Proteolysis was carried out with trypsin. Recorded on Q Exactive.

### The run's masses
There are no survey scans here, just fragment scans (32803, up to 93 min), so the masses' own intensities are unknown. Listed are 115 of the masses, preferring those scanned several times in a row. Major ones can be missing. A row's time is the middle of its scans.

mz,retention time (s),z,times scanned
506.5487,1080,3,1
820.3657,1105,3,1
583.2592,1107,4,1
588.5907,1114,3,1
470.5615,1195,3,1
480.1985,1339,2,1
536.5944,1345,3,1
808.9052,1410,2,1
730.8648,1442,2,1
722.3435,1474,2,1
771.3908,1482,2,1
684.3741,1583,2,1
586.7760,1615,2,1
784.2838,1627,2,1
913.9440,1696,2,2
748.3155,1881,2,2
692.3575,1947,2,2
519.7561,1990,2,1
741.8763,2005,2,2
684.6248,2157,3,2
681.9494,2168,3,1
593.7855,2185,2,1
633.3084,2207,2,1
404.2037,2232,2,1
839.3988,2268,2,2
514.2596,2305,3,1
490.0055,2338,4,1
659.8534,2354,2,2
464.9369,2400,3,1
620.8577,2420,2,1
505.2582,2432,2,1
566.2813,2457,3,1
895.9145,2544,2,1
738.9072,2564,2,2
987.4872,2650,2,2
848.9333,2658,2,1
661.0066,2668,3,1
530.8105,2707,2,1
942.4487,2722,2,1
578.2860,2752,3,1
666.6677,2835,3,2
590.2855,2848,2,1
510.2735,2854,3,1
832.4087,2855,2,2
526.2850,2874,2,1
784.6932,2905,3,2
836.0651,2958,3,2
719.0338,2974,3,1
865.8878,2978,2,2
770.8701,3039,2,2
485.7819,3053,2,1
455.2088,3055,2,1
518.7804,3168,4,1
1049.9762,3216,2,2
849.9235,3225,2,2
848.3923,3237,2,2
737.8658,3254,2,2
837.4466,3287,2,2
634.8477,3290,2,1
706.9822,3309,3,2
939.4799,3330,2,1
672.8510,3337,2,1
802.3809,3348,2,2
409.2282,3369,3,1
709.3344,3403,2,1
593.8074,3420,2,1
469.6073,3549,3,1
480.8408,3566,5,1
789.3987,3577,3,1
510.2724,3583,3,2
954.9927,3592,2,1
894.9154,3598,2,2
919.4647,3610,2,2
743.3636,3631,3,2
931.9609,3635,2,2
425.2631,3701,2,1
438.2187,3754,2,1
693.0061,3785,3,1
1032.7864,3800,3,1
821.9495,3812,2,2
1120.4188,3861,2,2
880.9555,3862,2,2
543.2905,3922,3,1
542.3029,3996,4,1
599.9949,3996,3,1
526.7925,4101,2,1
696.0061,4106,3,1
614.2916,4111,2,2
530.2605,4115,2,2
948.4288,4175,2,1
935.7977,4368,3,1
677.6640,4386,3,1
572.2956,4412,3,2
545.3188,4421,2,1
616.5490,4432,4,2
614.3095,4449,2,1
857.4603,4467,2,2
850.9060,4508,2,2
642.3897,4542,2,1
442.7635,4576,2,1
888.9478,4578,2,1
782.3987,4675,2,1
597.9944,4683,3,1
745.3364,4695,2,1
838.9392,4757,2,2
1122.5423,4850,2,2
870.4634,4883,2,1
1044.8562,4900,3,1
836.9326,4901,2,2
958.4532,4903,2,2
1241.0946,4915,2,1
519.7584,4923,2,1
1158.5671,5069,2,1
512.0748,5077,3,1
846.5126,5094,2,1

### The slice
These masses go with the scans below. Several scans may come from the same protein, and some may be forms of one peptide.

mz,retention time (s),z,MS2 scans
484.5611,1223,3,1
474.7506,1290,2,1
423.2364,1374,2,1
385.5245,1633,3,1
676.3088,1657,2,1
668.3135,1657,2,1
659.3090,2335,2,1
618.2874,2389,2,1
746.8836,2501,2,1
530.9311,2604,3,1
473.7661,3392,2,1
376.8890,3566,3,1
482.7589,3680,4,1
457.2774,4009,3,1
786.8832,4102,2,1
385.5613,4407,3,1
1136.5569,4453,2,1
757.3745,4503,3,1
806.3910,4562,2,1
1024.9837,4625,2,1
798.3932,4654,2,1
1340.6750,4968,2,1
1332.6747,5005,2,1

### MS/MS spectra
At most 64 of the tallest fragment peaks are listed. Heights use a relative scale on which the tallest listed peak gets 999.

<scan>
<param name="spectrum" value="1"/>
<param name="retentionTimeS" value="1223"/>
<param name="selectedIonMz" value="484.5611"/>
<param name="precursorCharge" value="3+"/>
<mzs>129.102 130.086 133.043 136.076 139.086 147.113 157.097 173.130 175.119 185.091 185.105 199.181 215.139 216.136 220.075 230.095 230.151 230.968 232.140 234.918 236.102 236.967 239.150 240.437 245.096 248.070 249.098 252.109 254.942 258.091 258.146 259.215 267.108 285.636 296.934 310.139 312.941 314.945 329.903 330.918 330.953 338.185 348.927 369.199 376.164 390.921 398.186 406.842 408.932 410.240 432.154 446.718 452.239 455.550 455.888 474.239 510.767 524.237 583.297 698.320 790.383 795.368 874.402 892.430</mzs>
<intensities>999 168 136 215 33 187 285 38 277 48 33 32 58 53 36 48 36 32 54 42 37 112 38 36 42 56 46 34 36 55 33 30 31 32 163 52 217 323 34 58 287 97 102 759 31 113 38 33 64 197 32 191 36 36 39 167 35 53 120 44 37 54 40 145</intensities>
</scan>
Proposed sequence: SPC[Carbamidomethyl]SKPPDVDHGR (confident, 99%)
Annotation:
ion	m/z
imm(C(cam))	133.04
a_2	157.10
y_1	175.12
b_2	185.09
y_3^2	185.11
y_2	232.14
int PPD	310.14
y_3	369.20
int C[Carbamidomethyl]SK	376.16
y_7^2	398.19
int SKPP	410.24
b_4	432.15
y_8^2	446.72
y_12^3	455.55
y_12^3 isotope	455.89
y_9^2	510.77
int PPDVD	524.24
y_5	583.30
y_6	698.32
y_7	795.37
y_8	892.43

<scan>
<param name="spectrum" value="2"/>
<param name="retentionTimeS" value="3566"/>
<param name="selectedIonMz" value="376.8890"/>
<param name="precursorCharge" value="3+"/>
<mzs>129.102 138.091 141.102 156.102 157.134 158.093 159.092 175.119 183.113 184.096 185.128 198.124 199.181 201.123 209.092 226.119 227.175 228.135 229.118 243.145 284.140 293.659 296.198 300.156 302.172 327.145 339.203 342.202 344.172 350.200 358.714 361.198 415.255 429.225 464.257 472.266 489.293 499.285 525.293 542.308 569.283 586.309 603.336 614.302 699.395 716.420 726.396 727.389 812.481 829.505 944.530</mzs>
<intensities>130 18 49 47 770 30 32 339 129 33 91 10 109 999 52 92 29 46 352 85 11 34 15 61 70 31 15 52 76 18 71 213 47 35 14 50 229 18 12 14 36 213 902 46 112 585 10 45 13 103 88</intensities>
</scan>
Proposed sequence: ALDLINKWR (confident, 99%)
Annotation:
ion	m/z
a_2	157.13
y_1-NH3	158.09
imm(W)	159.09
y_1	175.12
b_2	185.13
int LI-CO	199.18
int LD-CO	201.12
int LI	227.18
int IN	228.14
int LD	229.12
int NK	243.15
y_4-NH3^2	293.66
b_3	300.16
y_4^2	302.17
int LDL	342.20
y_2-NH3	344.17
y_5-NH3^2	350.20
y_5^2	358.71
y_2	361.20
y_6^2	415.26
int NKW	429.23
y_7-NH3^2	464.26
y_3-NH3	472.27
y_3	489.29
int INKW	542.31
y_4-NH3	586.31
y_4	603.34
y_5-NH3	699.40
y_5	716.42
y_6-NH3	812.48
y_6	829.51
y_7	944.53

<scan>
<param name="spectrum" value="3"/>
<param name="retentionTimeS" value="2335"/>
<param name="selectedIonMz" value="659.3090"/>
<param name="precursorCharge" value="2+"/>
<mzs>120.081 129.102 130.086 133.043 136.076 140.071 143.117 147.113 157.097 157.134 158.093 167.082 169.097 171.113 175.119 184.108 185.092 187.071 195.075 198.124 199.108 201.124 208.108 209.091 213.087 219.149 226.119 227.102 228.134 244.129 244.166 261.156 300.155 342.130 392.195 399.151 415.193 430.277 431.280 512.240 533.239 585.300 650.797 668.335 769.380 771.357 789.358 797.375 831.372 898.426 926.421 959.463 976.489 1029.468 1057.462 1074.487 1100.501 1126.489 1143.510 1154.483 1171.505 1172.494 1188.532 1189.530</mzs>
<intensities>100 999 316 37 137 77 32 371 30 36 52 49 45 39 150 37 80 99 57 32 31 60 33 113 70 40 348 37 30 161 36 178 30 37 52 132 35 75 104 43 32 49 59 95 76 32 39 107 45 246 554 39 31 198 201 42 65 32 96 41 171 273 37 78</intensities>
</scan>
Proposed sequence: ET[Dehydrated]EGLREEMNK (leaning, 65%); else E[Dehydrated]TEGLREEMNK (doubtful, 25%)
Positional isomers that this scan does not fully resolve.
Annotation, taking the likeliest candidate:
ion	m/z
y_1-H2O	129.10
y_1-NH3	130.09
int GL-CO	143.12
y_1	147.11
int GL	171.11
a_2	185.09
int EG	187.07
b_2-H2O	195.08
b_2	213.09
y_2-NH3	244.13
y_2	261.16
int EGL	300.16
b_3	342.13
y_3	392.20
b_4	399.15
int REE	415.19
b_5	512.24
prec-NH3^2	650.80
b_6	668.34
a_7	769.38
y_6-NH3	789.36
b_7	797.38
a_8	898.43
b_8	926.42
y_8-NH3	959.46
y_8	976.49
a_9	1029.47
b_9	1057.46
a_10	1143.51
b_10-NH3	1154.48
b_10	1171.51

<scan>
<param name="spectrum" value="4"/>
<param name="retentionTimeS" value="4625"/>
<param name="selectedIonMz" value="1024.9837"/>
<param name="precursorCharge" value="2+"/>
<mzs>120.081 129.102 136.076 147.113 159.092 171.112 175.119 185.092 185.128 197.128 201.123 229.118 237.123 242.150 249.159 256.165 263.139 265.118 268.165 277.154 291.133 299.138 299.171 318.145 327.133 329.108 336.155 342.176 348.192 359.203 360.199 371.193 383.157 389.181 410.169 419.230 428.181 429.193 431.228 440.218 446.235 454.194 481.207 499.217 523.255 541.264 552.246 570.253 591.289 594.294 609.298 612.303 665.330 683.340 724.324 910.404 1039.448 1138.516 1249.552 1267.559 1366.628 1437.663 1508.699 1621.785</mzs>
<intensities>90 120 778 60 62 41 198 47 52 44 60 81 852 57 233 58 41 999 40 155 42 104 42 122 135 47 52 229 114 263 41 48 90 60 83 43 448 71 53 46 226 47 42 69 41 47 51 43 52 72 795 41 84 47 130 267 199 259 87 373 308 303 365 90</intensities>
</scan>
Proposed sequence: TYYIAAVEVEWDYSPSR (confident, 99%)
Annotation:
ion	m/z
imm(Y)	136.08
imm(W)	159.09
int AV	171.11
y_1	175.12
int SP	185.09
int IA	185.13
int VE-CO	201.12
int VE	229.12
a_2	237.12
int AAV	242.15
int YI-CO	249.16
int IAA	256.17
b_2	265.12
int YI	277.15
int YY-CO	299.14
int YY	327.13
y_3-NH3	342.18
int YIA	348.19
y_3	359.20
int AAVE	371.19
b_3-H2O	410.17
int YIAA	419.23
b_3	428.18
int YYI	440.22
y_4	446.24
b_4-H2O	523.26
b_4	541.26
y_5-H2O	591.29
b_5-H2O	594.29
y_5	609.30
b_5	612.30
b_6-H2O	665.33
b_6	683.34
y_6	724.32
y_7	910.40
y_8	1039.45
y_9	1138.52
y_10-H2O	1249.55
y_10	1267.56
y_11	1366.63
y_12	1437.66
y_13	1508.70
y_14	1621.79

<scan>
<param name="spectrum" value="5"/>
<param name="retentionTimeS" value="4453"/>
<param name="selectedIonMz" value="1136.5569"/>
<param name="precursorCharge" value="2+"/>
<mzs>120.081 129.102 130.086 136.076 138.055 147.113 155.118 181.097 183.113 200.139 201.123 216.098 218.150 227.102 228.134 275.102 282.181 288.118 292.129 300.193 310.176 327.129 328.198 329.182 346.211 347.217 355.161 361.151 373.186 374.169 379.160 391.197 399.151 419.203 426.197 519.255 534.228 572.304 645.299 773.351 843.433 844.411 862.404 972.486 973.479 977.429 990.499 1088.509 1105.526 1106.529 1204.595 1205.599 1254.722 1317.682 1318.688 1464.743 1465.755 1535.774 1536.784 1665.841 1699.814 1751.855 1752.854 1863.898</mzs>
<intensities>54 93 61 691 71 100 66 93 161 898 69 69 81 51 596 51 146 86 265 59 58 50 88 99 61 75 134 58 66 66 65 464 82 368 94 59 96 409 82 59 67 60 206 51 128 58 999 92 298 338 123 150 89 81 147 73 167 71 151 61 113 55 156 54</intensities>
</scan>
Proposed sequence: NLYQSEAFLVDFRDPEQAK via the M+2 peak (fairly confident, 95%)
Annotation:
ion	m/z
imm(F)	120.08
y_1-H2O	129.10
y_1-NH3	130.09
imm(Y)	136.08
y_1	147.11
a_2	200.14
y_2-NH3	201.12
int QS	216.10
y_2	218.15
int PE	227.10
b_2	228.13
int SEA	288.12
int YQ	292.13
y_3-H2O	328.20
y_3-NH3	329.18
y_3	346.21
int PEQ	355.16
int YQS-H2O	361.15
b_3-H2O	373.19
b_3-NH3	374.17
int YQS	379.16
b_3	391.20
int DFR	419.20
int PEQA	426.20
b_4	519.26
int DFRD	534.23
y_5	572.30
y_7	843.43
y_8-H2O	972.49
y_8-NH3	973.48
y_8	990.50
y_9-NH3	1088.51
y_9	1105.53
y_9 isotope	1106.53
y_10	1204.60
y_10 isotope	1205.60
y_11	1317.68
y_11 isotope	1318.69
y_12	1464.74
y_12 isotope	1465.76
y_13	1535.77
y_13 isotope	1536.78
y_15	1751.86
y_15 isotope	1752.85

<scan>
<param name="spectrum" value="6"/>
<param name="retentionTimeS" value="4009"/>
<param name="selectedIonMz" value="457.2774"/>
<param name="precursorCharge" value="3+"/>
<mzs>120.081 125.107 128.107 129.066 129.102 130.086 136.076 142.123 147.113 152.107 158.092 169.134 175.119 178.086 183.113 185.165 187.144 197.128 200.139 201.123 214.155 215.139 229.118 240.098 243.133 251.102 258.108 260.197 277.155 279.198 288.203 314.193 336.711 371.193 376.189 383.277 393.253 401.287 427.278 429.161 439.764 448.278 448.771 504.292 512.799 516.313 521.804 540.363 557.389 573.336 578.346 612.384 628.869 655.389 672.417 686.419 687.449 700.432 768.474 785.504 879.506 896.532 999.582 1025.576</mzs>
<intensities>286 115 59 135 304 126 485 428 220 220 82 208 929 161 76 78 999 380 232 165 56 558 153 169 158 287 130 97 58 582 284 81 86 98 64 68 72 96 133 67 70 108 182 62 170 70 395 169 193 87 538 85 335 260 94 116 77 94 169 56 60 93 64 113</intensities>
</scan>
Proposed sequence: LTLEQIDLIRR (confident, 99%)
Annotation:
ion	m/z
y_1-NH3	158.09
y_1	175.12
a_2	187.14
b_2-H2O	197.13
int ID-CO	201.12
b_2	215.14
int ID	229.12
int EQ-H2O	240.10
int LE	243.13
int EQ	258.11
y_4^2	279.20
y_2-NH3	314.19
y_5^2	336.71
int LEQ	371.19
int LIR	383.28
y_6^2	393.25
y_3-NH3	427.28
y_7-H2O^2	448.28
y_7-NH3^2	448.77
y_8-H2O^2	512.80
y_8^2	521.80
y_4-NH3	540.36
y_4	557.39
y_9^2	578.35
y_10^2	628.87
y_5-NH3	655.39
y_5	672.42
y_6-NH3	768.47
y_6	785.50
y_7-NH3	896.53
y_8-NH3	1025.58

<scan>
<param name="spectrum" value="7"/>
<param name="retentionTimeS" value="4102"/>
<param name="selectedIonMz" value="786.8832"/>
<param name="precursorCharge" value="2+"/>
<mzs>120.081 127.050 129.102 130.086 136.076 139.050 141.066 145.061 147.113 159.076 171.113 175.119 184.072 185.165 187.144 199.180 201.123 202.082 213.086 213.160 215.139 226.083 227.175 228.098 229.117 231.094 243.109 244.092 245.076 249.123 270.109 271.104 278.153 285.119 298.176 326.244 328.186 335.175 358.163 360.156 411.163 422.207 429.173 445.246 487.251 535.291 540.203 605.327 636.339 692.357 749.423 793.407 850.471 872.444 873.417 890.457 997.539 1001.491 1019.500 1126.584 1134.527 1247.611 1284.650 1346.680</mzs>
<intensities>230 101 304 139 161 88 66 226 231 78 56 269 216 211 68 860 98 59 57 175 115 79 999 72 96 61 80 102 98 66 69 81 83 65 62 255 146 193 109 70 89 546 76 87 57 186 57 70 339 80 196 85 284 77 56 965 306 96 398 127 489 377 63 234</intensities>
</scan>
Proposed sequence: GSGSGTEFTLTISGMK (confident, 99%)
Annotation:
ion	m/z
imm(F)	120.08
b_2-H2O	127.05
y_1-H2O	129.10
y_1-NH3	130.09
b_2	145.06
y_1	147.11
b_3-H2O	184.07
b_3	202.08
b_4-H2O	271.10
y_2	278.15
y_3	335.18
y_4	422.21
b_6-H2O	429.17
y_5	535.29
y_6	636.34
y_7	749.42
y_8	850.47
y_9	997.54
y_10	1126.58
y_12	1284.65
Likely also present: LIVLDEPTSSLTER (2+), giving y_1 175.12, b_2 227.18, b_3 326.24, y_5 605.33, y_6 692.36, y_7 793.41, y_8 890.46, y_9 1019.50, y_10 1134.53, y_11 1247.61, y_12 1346.68

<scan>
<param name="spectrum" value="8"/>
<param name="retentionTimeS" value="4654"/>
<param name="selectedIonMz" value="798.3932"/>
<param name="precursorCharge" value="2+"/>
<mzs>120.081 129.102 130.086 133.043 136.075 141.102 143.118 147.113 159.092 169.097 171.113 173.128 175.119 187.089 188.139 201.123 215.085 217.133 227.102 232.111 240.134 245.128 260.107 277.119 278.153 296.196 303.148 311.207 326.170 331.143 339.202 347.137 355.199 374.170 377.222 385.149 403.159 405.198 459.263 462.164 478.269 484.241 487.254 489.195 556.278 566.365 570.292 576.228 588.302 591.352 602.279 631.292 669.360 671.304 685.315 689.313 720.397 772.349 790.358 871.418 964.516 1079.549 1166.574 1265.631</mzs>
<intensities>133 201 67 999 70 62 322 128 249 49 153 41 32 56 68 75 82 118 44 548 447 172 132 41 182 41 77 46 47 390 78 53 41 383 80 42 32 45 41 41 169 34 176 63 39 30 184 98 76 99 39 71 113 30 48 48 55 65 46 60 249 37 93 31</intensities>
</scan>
Proposed sequence: GLC[Carbamidomethyl]VSDPFELTVMK (confident, 99%)
Annotation:
ion	m/z
imm(F)	120.08
y_1-H2O	129.10
y_1-NH3	130.09
imm(C(cam))	133.04
a_2	143.12
y_1	147.11
b_2	171.11
y_2	278.15
a_3	303.15
b_3	331.14
int C[Carbamidomethyl]VS	347.14
int PFE	374.17
y_3	377.22
int C[Carbamidomethyl]VSD	462.16
y_4	478.27
int PFEL	487.25
int DPFE	489.20
int PFELT	588.30
y_5	591.35
y_6	720.40
y_8	964.52
y_9	1079.55
y_10	1166.57

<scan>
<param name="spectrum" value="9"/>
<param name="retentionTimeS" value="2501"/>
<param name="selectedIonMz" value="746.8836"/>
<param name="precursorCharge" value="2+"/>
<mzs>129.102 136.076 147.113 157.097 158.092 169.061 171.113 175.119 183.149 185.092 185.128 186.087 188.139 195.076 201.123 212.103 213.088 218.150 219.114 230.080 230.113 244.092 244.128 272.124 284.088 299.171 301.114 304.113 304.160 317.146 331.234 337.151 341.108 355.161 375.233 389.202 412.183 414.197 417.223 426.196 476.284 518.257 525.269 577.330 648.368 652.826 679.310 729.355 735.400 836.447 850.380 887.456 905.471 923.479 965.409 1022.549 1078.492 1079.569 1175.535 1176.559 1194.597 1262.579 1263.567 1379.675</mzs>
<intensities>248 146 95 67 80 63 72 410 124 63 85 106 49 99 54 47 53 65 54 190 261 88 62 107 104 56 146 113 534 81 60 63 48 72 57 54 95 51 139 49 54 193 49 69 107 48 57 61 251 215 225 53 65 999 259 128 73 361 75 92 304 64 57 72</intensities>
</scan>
Proposed sequence: IGQN[Deamidated]GVSTSATTSLR (confident, 99%)
Annotation:
ion	m/z
int GV-CO	129.10
int GV	157.10
y_1-NH3	158.09
b_2	171.11
y_1	175.12
int GQ	186.09
int SL	201.12
int QN[Deamidated]	244.09
int GVS	244.13
int N[Deamidated]GV	272.12
b_3	299.17
int GQN[Deamidated]	301.11
y_3	375.23
b_4	414.20
y_4	476.28
y_5	577.33
y_6	648.37
y_13-H2O^2	652.83
y_7	735.40
y_8	836.45
y_9-H2O	905.47
y_9	923.48
y_10	1022.55
y_11	1079.57
y_12	1194.60
y_14	1379.68

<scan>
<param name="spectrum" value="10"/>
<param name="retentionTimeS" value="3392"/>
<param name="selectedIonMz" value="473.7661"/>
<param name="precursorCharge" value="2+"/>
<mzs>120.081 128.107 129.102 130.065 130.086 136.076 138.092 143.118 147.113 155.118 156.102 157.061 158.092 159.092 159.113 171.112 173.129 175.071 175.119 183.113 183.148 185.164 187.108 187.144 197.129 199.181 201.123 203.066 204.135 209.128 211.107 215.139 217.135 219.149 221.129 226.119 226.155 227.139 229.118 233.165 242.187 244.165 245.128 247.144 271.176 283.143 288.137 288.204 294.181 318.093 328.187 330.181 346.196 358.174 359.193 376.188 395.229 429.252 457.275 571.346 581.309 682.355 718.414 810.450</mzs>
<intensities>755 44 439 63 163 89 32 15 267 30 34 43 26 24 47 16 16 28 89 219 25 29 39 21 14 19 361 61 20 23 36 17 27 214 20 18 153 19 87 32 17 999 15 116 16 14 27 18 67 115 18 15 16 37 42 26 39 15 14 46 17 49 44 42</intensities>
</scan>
Proposed sequence: EVFVIDPK (leaning, 70%)
Annotation:
ion	m/z
imm(F)	120.08
y_1-H2O	129.10
y_1-NH3	130.09
y_1	147.11
a_2	201.12
b_2-H2O	211.11
int VF-CO	219.15
y_2-H2O	226.16
y_2-NH3	227.14
b_2	229.12
y_2	244.17
int VF	247.14
int VID	328.19
b_3-H2O	358.17
y_3	359.19
b_3	376.19
y_5	571.35
y_6	718.41

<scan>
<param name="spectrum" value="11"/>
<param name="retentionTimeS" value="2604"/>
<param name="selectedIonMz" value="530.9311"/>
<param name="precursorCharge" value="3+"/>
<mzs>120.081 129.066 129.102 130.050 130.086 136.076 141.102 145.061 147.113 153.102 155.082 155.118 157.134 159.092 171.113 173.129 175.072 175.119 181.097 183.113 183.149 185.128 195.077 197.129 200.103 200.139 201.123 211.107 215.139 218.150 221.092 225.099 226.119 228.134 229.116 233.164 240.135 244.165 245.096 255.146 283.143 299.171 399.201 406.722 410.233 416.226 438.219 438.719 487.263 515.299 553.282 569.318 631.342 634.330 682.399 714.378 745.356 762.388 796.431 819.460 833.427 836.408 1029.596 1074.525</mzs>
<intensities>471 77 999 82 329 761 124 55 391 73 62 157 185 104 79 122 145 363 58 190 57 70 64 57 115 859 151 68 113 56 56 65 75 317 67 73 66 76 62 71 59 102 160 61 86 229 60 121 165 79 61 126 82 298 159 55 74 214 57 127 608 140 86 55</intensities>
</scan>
Proposed sequence: NPDGDKKPWC[Carbamidomethyl]FVK (fairly confident, 90%)
Annotation:
ion	m/z
imm(F)	120.08
y_1-H2O	129.10
y_1-NH3	130.09
y_1	147.11
imm(W)	159.09
b_2-NH3	195.08
y_3^2	197.13
y_4	553.28
y_6	836.41
Likely also present: NIAQFAPGSR (2+), giving y_1 175.12, b_2 228.13, b_3 299.17, y_4 416.23, y_5 487.26, y_6 634.33, y_7 762.39, y_8 833.43

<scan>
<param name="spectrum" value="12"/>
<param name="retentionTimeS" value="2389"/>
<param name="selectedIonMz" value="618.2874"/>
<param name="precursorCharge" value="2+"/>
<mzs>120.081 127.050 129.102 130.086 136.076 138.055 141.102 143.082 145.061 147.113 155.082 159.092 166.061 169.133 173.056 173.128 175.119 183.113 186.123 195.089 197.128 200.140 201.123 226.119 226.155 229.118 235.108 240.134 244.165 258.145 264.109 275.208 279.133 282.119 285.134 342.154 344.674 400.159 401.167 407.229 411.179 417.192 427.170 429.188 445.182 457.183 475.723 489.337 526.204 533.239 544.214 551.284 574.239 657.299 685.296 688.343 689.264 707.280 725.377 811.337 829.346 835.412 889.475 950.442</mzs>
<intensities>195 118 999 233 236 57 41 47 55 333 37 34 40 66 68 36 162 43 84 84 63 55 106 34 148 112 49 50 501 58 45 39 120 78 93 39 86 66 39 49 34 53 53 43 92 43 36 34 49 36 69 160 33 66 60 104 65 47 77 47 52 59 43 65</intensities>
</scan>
Proposed sequence: GDIDFHGSYPK (confident, 99%)
Annotation:
ion	m/z
imm(F)	120.08
y_1-H2O	129.10
y_1-NH3	130.09
imm(Y)	136.08
a_2	145.06
y_1	147.11
b_2	173.06
y_2-H2O	226.16
y_2	244.17
a_3	258.15
int HGS-H2O	264.11
int HGS	282.12
int FHG	342.15
y_6^2	344.67
b_4	401.17
y_3	407.23
int FHGS	429.19
int HGSY	445.18
int DFHG	457.18
y_8^2	475.72
y_5	551.28
a_6	657.30
b_6	685.30
y_6	688.34
b_8-H2O	811.34
b_8	829.35
y_7	835.41
y_8	950.44

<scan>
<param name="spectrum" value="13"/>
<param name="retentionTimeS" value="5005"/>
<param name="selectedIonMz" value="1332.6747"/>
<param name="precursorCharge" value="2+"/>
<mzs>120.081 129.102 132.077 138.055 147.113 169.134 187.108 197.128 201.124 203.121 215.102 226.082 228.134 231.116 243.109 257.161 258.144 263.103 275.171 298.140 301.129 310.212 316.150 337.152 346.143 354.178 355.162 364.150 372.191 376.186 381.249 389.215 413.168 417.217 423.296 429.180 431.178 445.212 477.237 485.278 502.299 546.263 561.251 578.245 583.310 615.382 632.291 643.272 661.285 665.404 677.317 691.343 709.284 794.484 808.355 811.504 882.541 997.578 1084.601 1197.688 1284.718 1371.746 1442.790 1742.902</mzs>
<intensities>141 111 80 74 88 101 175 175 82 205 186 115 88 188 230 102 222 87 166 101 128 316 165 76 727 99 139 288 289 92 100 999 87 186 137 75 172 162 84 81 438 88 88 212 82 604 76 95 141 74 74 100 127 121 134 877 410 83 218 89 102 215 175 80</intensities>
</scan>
Proposed sequence: MVDVTDFINWASSLSDAPVLINQK via the M+1 peak (confident, 99%)
Annotation:
ion	m/z
imm(F)	120.08
y_1-H2O	129.10
y_1	147.11
int PV-CO	169.13
int VD-CO	187.11
int PV	197.13
int VT	201.12
a_2	203.12
int VD	215.10
int IN	228.13
b_2	231.12
int NQ	243.11
y_2-H2O	257.16
y_2-NH3	258.14
int DF	263.10
y_2	275.17
int DVT-H2O	298.14
int NW	301.13
int PVL	310.21
int DVT	316.15
b_3	346.14
int TDF	364.15
y_3-NH3	372.19
int DFI	376.19
int APVL	381.25
y_3	389.22
a_4	417.22
int PVLI	423.30
int DVTD	431.18
b_4	445.21
int TDFI	477.24
y_4	502.30
b_5	546.26
y_5	615.38
b_6-H2O	643.27
b_6	661.29
y_7-NH3	794.48
b_7	808.36
y_7	811.50
y_8	882.54
y_10	1084.60
y_11	1197.69
y_12	1284.72
y_13	1371.75
y_14	1442.79
y_16	1742.90

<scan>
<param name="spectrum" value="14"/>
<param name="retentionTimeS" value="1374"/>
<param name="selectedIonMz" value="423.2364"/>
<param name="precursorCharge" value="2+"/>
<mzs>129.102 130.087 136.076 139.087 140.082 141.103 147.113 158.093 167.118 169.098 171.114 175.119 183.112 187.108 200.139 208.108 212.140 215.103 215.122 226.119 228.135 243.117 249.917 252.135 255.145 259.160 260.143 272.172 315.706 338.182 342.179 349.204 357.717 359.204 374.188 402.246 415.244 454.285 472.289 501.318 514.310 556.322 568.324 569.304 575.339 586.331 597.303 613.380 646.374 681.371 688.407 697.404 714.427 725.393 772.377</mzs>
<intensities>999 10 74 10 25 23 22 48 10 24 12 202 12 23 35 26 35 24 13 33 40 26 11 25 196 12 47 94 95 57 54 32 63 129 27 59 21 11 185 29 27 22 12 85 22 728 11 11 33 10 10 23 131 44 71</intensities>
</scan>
Proposed sequence: MKNLSPR (confident, 99%)
Annotation:
ion	m/z
y_1-NH3	158.09
y_1	175.12
y_4-NH3^2	228.14
b_2-NH3	243.12
y_2-NH3	255.15
b_2	260.14
y_2	272.17
y_3-NH3	342.18
y_6-NH3^2	349.20
y_6^2	357.72
y_3	359.20
b_3	374.19
y_4	472.29
y_5-H2O	568.32
y_5-NH3	569.30
y_5	586.33
y_6-NH3	697.40
y_6	714.43

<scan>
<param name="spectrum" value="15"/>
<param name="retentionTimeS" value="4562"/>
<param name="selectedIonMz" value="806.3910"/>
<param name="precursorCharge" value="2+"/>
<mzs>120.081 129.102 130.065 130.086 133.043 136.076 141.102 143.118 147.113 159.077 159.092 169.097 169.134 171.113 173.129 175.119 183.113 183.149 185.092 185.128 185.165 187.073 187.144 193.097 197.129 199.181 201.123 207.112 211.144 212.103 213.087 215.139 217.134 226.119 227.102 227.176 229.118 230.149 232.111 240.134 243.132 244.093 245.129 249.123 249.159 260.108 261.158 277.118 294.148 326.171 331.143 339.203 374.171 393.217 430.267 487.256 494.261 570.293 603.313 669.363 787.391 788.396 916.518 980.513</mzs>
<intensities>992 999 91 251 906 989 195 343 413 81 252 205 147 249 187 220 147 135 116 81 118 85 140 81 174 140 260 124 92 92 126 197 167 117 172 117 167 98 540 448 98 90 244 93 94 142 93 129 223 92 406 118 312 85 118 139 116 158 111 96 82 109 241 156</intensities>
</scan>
Relative to scan 8, this peptide measures about 16.00 Da heavier. Shared peaks include scan 8's b_2, b_3 and y_1. Moved by the same mass: that scan's y_2 to 294.15, y_3 to 393.22, y_4 to 494.26, y_8 to 980.51.
Proposed sequence: GLC[Carbamidomethyl]VSDPFELTVM[Oxidation]K (confident, 99%)
Annotation:
ion	m/z
imm(F)	120.08
y_1-H2O	129.10
y_1-NH3	130.09
imm(C(cam))	133.04
a_2	143.12
y_1	147.11
b_2	171.11
y_2-CH4SO	230.15
y_2-NH3	277.12
y_2	294.15
b_3	331.14
int PFE	374.17
y_3	393.22
y_4-CH4SO	430.27
int PFEL	487.26
y_4	494.26
y_8-CH4SO	916.52
y_8	980.51

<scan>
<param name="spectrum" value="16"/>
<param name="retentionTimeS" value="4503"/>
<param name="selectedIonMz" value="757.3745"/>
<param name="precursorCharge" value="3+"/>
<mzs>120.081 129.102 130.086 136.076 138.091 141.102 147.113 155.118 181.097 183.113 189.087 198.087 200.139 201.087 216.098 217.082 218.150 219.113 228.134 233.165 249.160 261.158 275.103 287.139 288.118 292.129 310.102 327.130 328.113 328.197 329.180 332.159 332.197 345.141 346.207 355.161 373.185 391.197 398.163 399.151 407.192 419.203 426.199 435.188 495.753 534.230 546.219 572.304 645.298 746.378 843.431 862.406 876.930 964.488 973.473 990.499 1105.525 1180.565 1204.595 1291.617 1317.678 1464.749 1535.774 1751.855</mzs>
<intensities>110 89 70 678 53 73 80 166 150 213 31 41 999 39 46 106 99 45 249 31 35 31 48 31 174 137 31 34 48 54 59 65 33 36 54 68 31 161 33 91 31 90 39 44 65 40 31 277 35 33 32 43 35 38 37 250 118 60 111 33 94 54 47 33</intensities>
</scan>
Proposed sequence: NLYQSEAFLVDFRDPEQAK (confident, 99%)
Annotation:
ion	m/z
imm(F)	120.08
y_1-H2O	129.10
y_1-NH3	130.09
imm(Y)	136.08
y_1	147.11
int SE-CO	189.09
int QS-H2O	198.09
a_2	200.14
int EA	201.09
int QS	216.10
int SE	217.08
y_2	218.15
int AF	219.11
b_2	228.13
int FL-CO	233.17
int FL	261.16
int SEA	288.12
int YQ	292.13
int QSE-H2O	327.13
y_3-H2O	328.20
y_3-NH3	329.18
int AFL	332.20
int QSE	345.14
y_3	346.21
int PEQ	355.16
b_3-H2O	373.19
b_3	391.20
int DFR	419.20
int PEQA	426.20
int SEAF	435.19
y_8^2	495.75
int DFRD	534.23
y_5	572.30
y_7	843.43
y_8-NH3	973.47
y_8	990.50
y_9	1105.53
y_10	1204.60
y_11	1317.68
y_12	1464.75
y_13	1535.77
y_15	1751.86

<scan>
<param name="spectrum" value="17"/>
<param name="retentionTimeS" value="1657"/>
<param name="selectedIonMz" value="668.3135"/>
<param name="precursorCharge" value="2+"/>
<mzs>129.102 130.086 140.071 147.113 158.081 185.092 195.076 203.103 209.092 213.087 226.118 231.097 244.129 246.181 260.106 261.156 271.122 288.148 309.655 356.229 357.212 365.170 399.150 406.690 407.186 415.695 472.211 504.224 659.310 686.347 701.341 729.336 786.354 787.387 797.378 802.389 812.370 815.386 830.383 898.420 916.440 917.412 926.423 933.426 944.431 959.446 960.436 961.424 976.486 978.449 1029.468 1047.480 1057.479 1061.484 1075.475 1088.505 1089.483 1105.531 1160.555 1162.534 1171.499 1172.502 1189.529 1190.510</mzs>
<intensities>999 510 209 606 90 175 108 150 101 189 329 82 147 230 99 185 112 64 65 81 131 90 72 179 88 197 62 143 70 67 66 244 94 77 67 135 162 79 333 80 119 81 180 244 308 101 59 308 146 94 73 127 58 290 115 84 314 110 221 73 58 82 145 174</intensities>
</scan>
Proposed sequence: ETEGLREEMNK (confident, 99%)
Annotation:
ion	m/z
y_1-H2O	129.10
y_1-NH3	130.09
y_1	147.11
a_2	203.10
b_2-H2O	213.09
b_2	231.10
y_2-NH3	244.13
y_2	261.16
b_4-H2O	399.15
prec-H2O^2	659.31
b_6	686.35
b_7-H2O	797.38
b_7	815.39
a_8	916.44
b_8-H2O	926.42
b_8	944.43
y_8	976.49
a_9	1047.48
b_9	1075.48
y_9-NH3	1088.51
y_9	1105.53
b_10-H2O	1171.50
b_10-H2O isotope	1172.50

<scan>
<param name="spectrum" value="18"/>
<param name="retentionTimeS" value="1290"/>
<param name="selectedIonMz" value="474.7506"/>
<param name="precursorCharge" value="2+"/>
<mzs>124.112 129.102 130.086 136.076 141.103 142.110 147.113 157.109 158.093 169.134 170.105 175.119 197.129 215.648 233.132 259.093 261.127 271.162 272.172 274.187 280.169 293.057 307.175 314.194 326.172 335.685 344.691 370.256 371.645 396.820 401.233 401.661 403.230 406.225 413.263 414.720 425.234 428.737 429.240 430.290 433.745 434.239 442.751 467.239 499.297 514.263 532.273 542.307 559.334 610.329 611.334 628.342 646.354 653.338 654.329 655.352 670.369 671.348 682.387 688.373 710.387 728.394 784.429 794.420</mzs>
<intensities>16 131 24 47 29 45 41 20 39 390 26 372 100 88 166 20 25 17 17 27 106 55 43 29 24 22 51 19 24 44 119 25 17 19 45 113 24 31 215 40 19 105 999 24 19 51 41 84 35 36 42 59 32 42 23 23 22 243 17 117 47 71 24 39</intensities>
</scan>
Proposed sequence: M[Oxidation]LEDLRR (leaning, 65%)
Annotation:
ion	m/z
y_1-H2O	157.11
y_1-NH3	158.09
y_1	175.12
b_2-CH4SO	197.13
a_2	233.13
b_2	261.13
y_4-H2O^2	271.16
y_4^2	280.17
y_2-NH3	314.19
b_3-CH4SO	326.17
y_5-H2O^2	335.69
y_5^2	344.69
y_6^2	401.23
prec-CH4SO^2	442.75
int EDLR	514.26
y_4-NH3	542.31
y_4	559.33
y_5-H2O	670.37
y_5-NH3	671.35
y_5	688.37
b_6-CH4SO	710.39
y_6-NH3	784.43

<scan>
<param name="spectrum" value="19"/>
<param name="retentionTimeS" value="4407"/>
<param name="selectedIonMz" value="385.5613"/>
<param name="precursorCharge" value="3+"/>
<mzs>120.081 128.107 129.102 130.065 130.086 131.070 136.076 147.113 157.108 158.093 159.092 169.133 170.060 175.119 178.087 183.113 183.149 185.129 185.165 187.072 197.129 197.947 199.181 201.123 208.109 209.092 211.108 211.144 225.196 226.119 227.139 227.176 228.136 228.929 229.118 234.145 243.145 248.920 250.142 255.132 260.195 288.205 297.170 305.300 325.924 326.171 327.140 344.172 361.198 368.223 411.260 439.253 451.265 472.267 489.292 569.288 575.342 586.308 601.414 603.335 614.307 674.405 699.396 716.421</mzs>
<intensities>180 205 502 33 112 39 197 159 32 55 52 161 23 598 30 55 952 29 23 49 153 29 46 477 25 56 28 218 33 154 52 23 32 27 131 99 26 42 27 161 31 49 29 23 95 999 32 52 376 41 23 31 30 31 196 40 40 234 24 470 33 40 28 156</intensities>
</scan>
Against scan 2, this peptide measures about 26.02 Da heavier. Shared peaks include scan 2's y_1, y_2, y_3, y_4 and y_5. Moved by the same mass: scan 2's b_2 to 211.14, b_3 to 326.17.
Proposed sequence: [Delta:H(2)C(2)]-ALDLINKWR (fairly confident, 90%)
Annotation:
ion	m/z
y_1-H2O	157.11
y_1-NH3	158.09
imm(W)	159.09
y_1	175.12
a_2	183.15
int LI-CO	199.18
int LD-CO	201.12
b_2	211.14
int LI	227.18
int IN	228.14
int LD	229.12
int NK	243.15
b_3	326.17
y_2-NH3	344.17
y_2	361.20
a_4	411.26
b_4	439.25
y_3-NH3	472.27
y_3	489.29
y_4-NH3	586.31
y_4	603.34
y_5-NH3	699.40
y_5	716.42

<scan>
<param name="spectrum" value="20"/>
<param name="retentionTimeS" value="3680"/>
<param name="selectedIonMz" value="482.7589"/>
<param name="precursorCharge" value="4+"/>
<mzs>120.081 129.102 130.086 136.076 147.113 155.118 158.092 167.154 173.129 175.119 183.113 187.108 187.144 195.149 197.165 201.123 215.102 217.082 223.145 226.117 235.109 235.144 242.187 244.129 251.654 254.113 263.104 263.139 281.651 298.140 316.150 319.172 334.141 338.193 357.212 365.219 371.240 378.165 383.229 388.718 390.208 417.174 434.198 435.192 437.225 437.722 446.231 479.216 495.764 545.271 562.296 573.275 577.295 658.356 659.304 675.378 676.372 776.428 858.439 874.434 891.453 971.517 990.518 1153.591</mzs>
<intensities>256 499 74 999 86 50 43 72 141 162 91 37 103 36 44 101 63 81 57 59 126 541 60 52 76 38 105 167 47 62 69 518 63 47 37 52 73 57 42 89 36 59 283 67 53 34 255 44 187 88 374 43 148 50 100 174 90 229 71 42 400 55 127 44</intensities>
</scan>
Proposed sequence: IKDFATVYVDTIKDSGR (confident, 99%)
Annotation:
ion	m/z
imm(F)	120.08
imm(Y)	136.08
y_1-NH3	158.09
int TV-CO	173.13
y_1	175.12
int TV-H2O	183.11
int VD-CO	187.11
int TV	201.12
int VD	215.10
int DT	217.08
int DF-CO	235.11
int VY-CO	235.14
b_2	242.19
b_4-NH3^2	244.13
int DF	263.10
int VY	263.14
y_5^2	281.65
int VDT-H2O	298.14
int VDT	316.15
y_3	319.17
int DFA	334.14
y_6^2	338.19
b_3	357.21
int YVD	378.17
y_7^2	388.72
y_4-NH3	417.17
y_4	434.20
y_8-H2O^2	437.23
y_8-NH3^2	437.72
y_8^2	446.23
int YVDT	479.22
y_9^2	495.76
y_5-NH3	545.27
y_5	562.30
y_10^2	577.30
b_6-H2O	658.36
y_6	675.38
b_6	676.37
y_7	776.43
y_8-NH3	874.43
y_8	891.45
y_9	990.52
y_10	1153.59

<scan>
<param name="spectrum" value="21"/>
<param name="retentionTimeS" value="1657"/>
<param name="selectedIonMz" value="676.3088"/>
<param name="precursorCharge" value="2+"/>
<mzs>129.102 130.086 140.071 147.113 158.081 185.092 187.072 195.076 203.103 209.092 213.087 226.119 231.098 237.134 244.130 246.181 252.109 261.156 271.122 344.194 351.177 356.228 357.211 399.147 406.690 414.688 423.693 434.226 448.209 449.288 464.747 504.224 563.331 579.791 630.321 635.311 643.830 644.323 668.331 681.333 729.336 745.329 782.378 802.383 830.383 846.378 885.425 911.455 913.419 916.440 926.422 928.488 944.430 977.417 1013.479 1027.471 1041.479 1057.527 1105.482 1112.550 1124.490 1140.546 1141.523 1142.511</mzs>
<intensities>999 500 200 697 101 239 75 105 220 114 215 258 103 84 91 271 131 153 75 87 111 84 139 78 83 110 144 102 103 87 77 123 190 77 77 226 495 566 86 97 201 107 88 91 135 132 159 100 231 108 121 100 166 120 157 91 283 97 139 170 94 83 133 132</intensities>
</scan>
Against scan 17, the neutral mass is about 15.99 Da heavier. Recurring here: scan 17's b_2, b_8, y_1 and y_2.
Proposed sequence: ETEGLREEM[Oxidation]NK (fairly confident, 90%)
Annotation:
ion	m/z
y_1-H2O	129.10
y_1-NH3	130.09
y_1	147.11
a_2	203.10
b_2-H2O	213.09
b_2	231.10
y_2-NH3	244.13
y_2	261.16
y_3-CH4SO	344.19
b_4-H2O	399.15
b_6-H2O	668.33
a_8	916.44
b_8-H2O	926.42
y_8-CH4SO	928.49
b_8	944.43
b_9-CH4SO	1027.47
y_9-CH4SO	1057.53

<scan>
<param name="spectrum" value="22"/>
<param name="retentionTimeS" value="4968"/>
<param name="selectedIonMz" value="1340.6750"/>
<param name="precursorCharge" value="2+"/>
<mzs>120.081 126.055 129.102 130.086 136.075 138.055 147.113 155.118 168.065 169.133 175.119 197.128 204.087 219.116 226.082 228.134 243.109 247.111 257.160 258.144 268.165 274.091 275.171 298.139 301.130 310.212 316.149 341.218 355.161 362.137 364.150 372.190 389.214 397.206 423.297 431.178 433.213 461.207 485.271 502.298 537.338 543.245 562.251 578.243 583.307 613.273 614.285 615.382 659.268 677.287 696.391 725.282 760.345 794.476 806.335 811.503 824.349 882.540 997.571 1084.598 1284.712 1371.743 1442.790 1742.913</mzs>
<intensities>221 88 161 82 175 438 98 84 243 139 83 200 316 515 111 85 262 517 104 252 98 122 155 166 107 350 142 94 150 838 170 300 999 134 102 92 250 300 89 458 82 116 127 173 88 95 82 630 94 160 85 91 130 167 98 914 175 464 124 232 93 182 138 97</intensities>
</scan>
Proposed sequence: M[Oxidation]VDVTDFINWASSLSDAPVLINQK via the M+1 peak (confident, 99%)
Annotation:
ion	m/z
imm(F)	120.08
y_1-H2O	129.10
y_1-NH3	130.09
y_1	147.11
int PV-CO	169.13
int PV	197.13
a_2	219.12
int IN	228.13
int NQ	243.11
b_2	247.11
y_2-H2O	257.16
y_2-NH3	258.14
int APV	268.17
y_2	275.17
b_3-CH4SO	298.14
int NW	301.13
int PVL	310.21
int DVT	316.15
int LIN	341.22
b_3	362.14
int TDF	364.15
y_3-NH3	372.19
y_3	389.21
b_4-CH4SO	397.21
int PVLI	423.30
int DVTD	431.18
a_4	433.21
b_4	461.21
y_4-NH3	485.27
y_4	502.30
int PVLIN	537.34
b_5	562.25
y_5	615.38
b_6-H2O	659.27
b_6	677.29
y_7-NH3	794.48
b_7-H2O	806.34
y_7	811.50
b_7	824.35
y_8	882.54
y_9	997.57
y_10	1084.60
y_12	1284.71
y_13	1371.74
y_14	1442.79
y_16	1742.91

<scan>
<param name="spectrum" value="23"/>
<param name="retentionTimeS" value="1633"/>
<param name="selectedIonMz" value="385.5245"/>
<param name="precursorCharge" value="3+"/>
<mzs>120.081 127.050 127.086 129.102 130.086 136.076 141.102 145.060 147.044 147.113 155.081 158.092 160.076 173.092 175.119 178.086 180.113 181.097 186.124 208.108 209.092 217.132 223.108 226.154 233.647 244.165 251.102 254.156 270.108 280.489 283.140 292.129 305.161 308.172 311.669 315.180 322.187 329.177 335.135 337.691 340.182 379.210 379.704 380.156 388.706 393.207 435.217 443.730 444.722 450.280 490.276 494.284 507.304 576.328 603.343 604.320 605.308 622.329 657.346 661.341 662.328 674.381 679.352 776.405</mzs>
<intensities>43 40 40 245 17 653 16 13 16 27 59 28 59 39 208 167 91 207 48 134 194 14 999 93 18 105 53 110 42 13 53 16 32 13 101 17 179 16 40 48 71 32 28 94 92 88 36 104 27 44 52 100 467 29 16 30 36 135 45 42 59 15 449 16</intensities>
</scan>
Proposed sequence: SYQPGN[Deamidated]GKFR (confident, 99%)
Annotation:
ion	m/z
imm(F)	120.08
int PG-CO	127.09
imm(Y)	136.08
int PG	155.08
y_1-NH3	158.09
y_1	175.12
int GK	186.12
y_3-NH3^2	217.13
a_2	223.11
b_2	251.10
y_4^2	254.16
int PGN[Deamidated]	270.11
int QPG	283.14
int YQ	292.13
y_2-NH3	305.16
y_5^2	311.67
y_2	322.19
y_6^2	340.18
y_7^2	388.71
y_3	450.28
y_4-NH3	490.28
y_4	507.30
y_5-NH3	605.31
y_5	622.33
y_6-NH3	662.33
y_6	679.35
y_7	776.41

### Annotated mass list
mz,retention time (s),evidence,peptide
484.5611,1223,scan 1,SPC[Carbamidomethyl]SKPPDVDHGR
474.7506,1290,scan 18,M[Oxidation]LEDLRR (uncertain)
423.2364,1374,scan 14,MKNLSPR
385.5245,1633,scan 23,SYQPGN[Deamidated]GKFR
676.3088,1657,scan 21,ETEGLREEM[Oxidation]NK
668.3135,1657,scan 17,ETEGLREEMNK
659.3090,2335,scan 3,ET[Dehydrated]EGLREEMNK (site uncertain)
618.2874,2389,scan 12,GDIDFHGSYPK
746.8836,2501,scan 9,IGQN[Deamidated]GVSTSATTSLR
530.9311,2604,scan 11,NPDGDKKPWC[Carbamidomethyl]FVK
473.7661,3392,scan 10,EVFVIDPK (uncertain)
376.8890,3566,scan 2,ALDLINKWR
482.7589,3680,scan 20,IKDFATVYVDTIKDSGR
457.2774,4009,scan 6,LTLEQIDLIRR
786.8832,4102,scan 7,GSGSGTEFTLTISGMK
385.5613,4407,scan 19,[Delta:H(2)C(2)]-ALDLINKWR
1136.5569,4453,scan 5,NLYQSEAFLVDFRDPEQAK via the M+2 peak
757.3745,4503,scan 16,NLYQSEAFLVDFRDPEQAK
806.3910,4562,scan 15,GLC[Carbamidomethyl]VSDPFELTVM[Oxidation]K
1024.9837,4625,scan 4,TYYIAAVEVEWDYSPSR
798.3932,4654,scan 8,GLC[Carbamidomethyl]VSDPFELTVMK
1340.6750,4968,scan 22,M[Oxidation]VDVTDFINWASSLSDAPVLINQK via the M+1 peak
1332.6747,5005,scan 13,MVDVTDFINWASSLSDAPVLINQK via the M+1 peak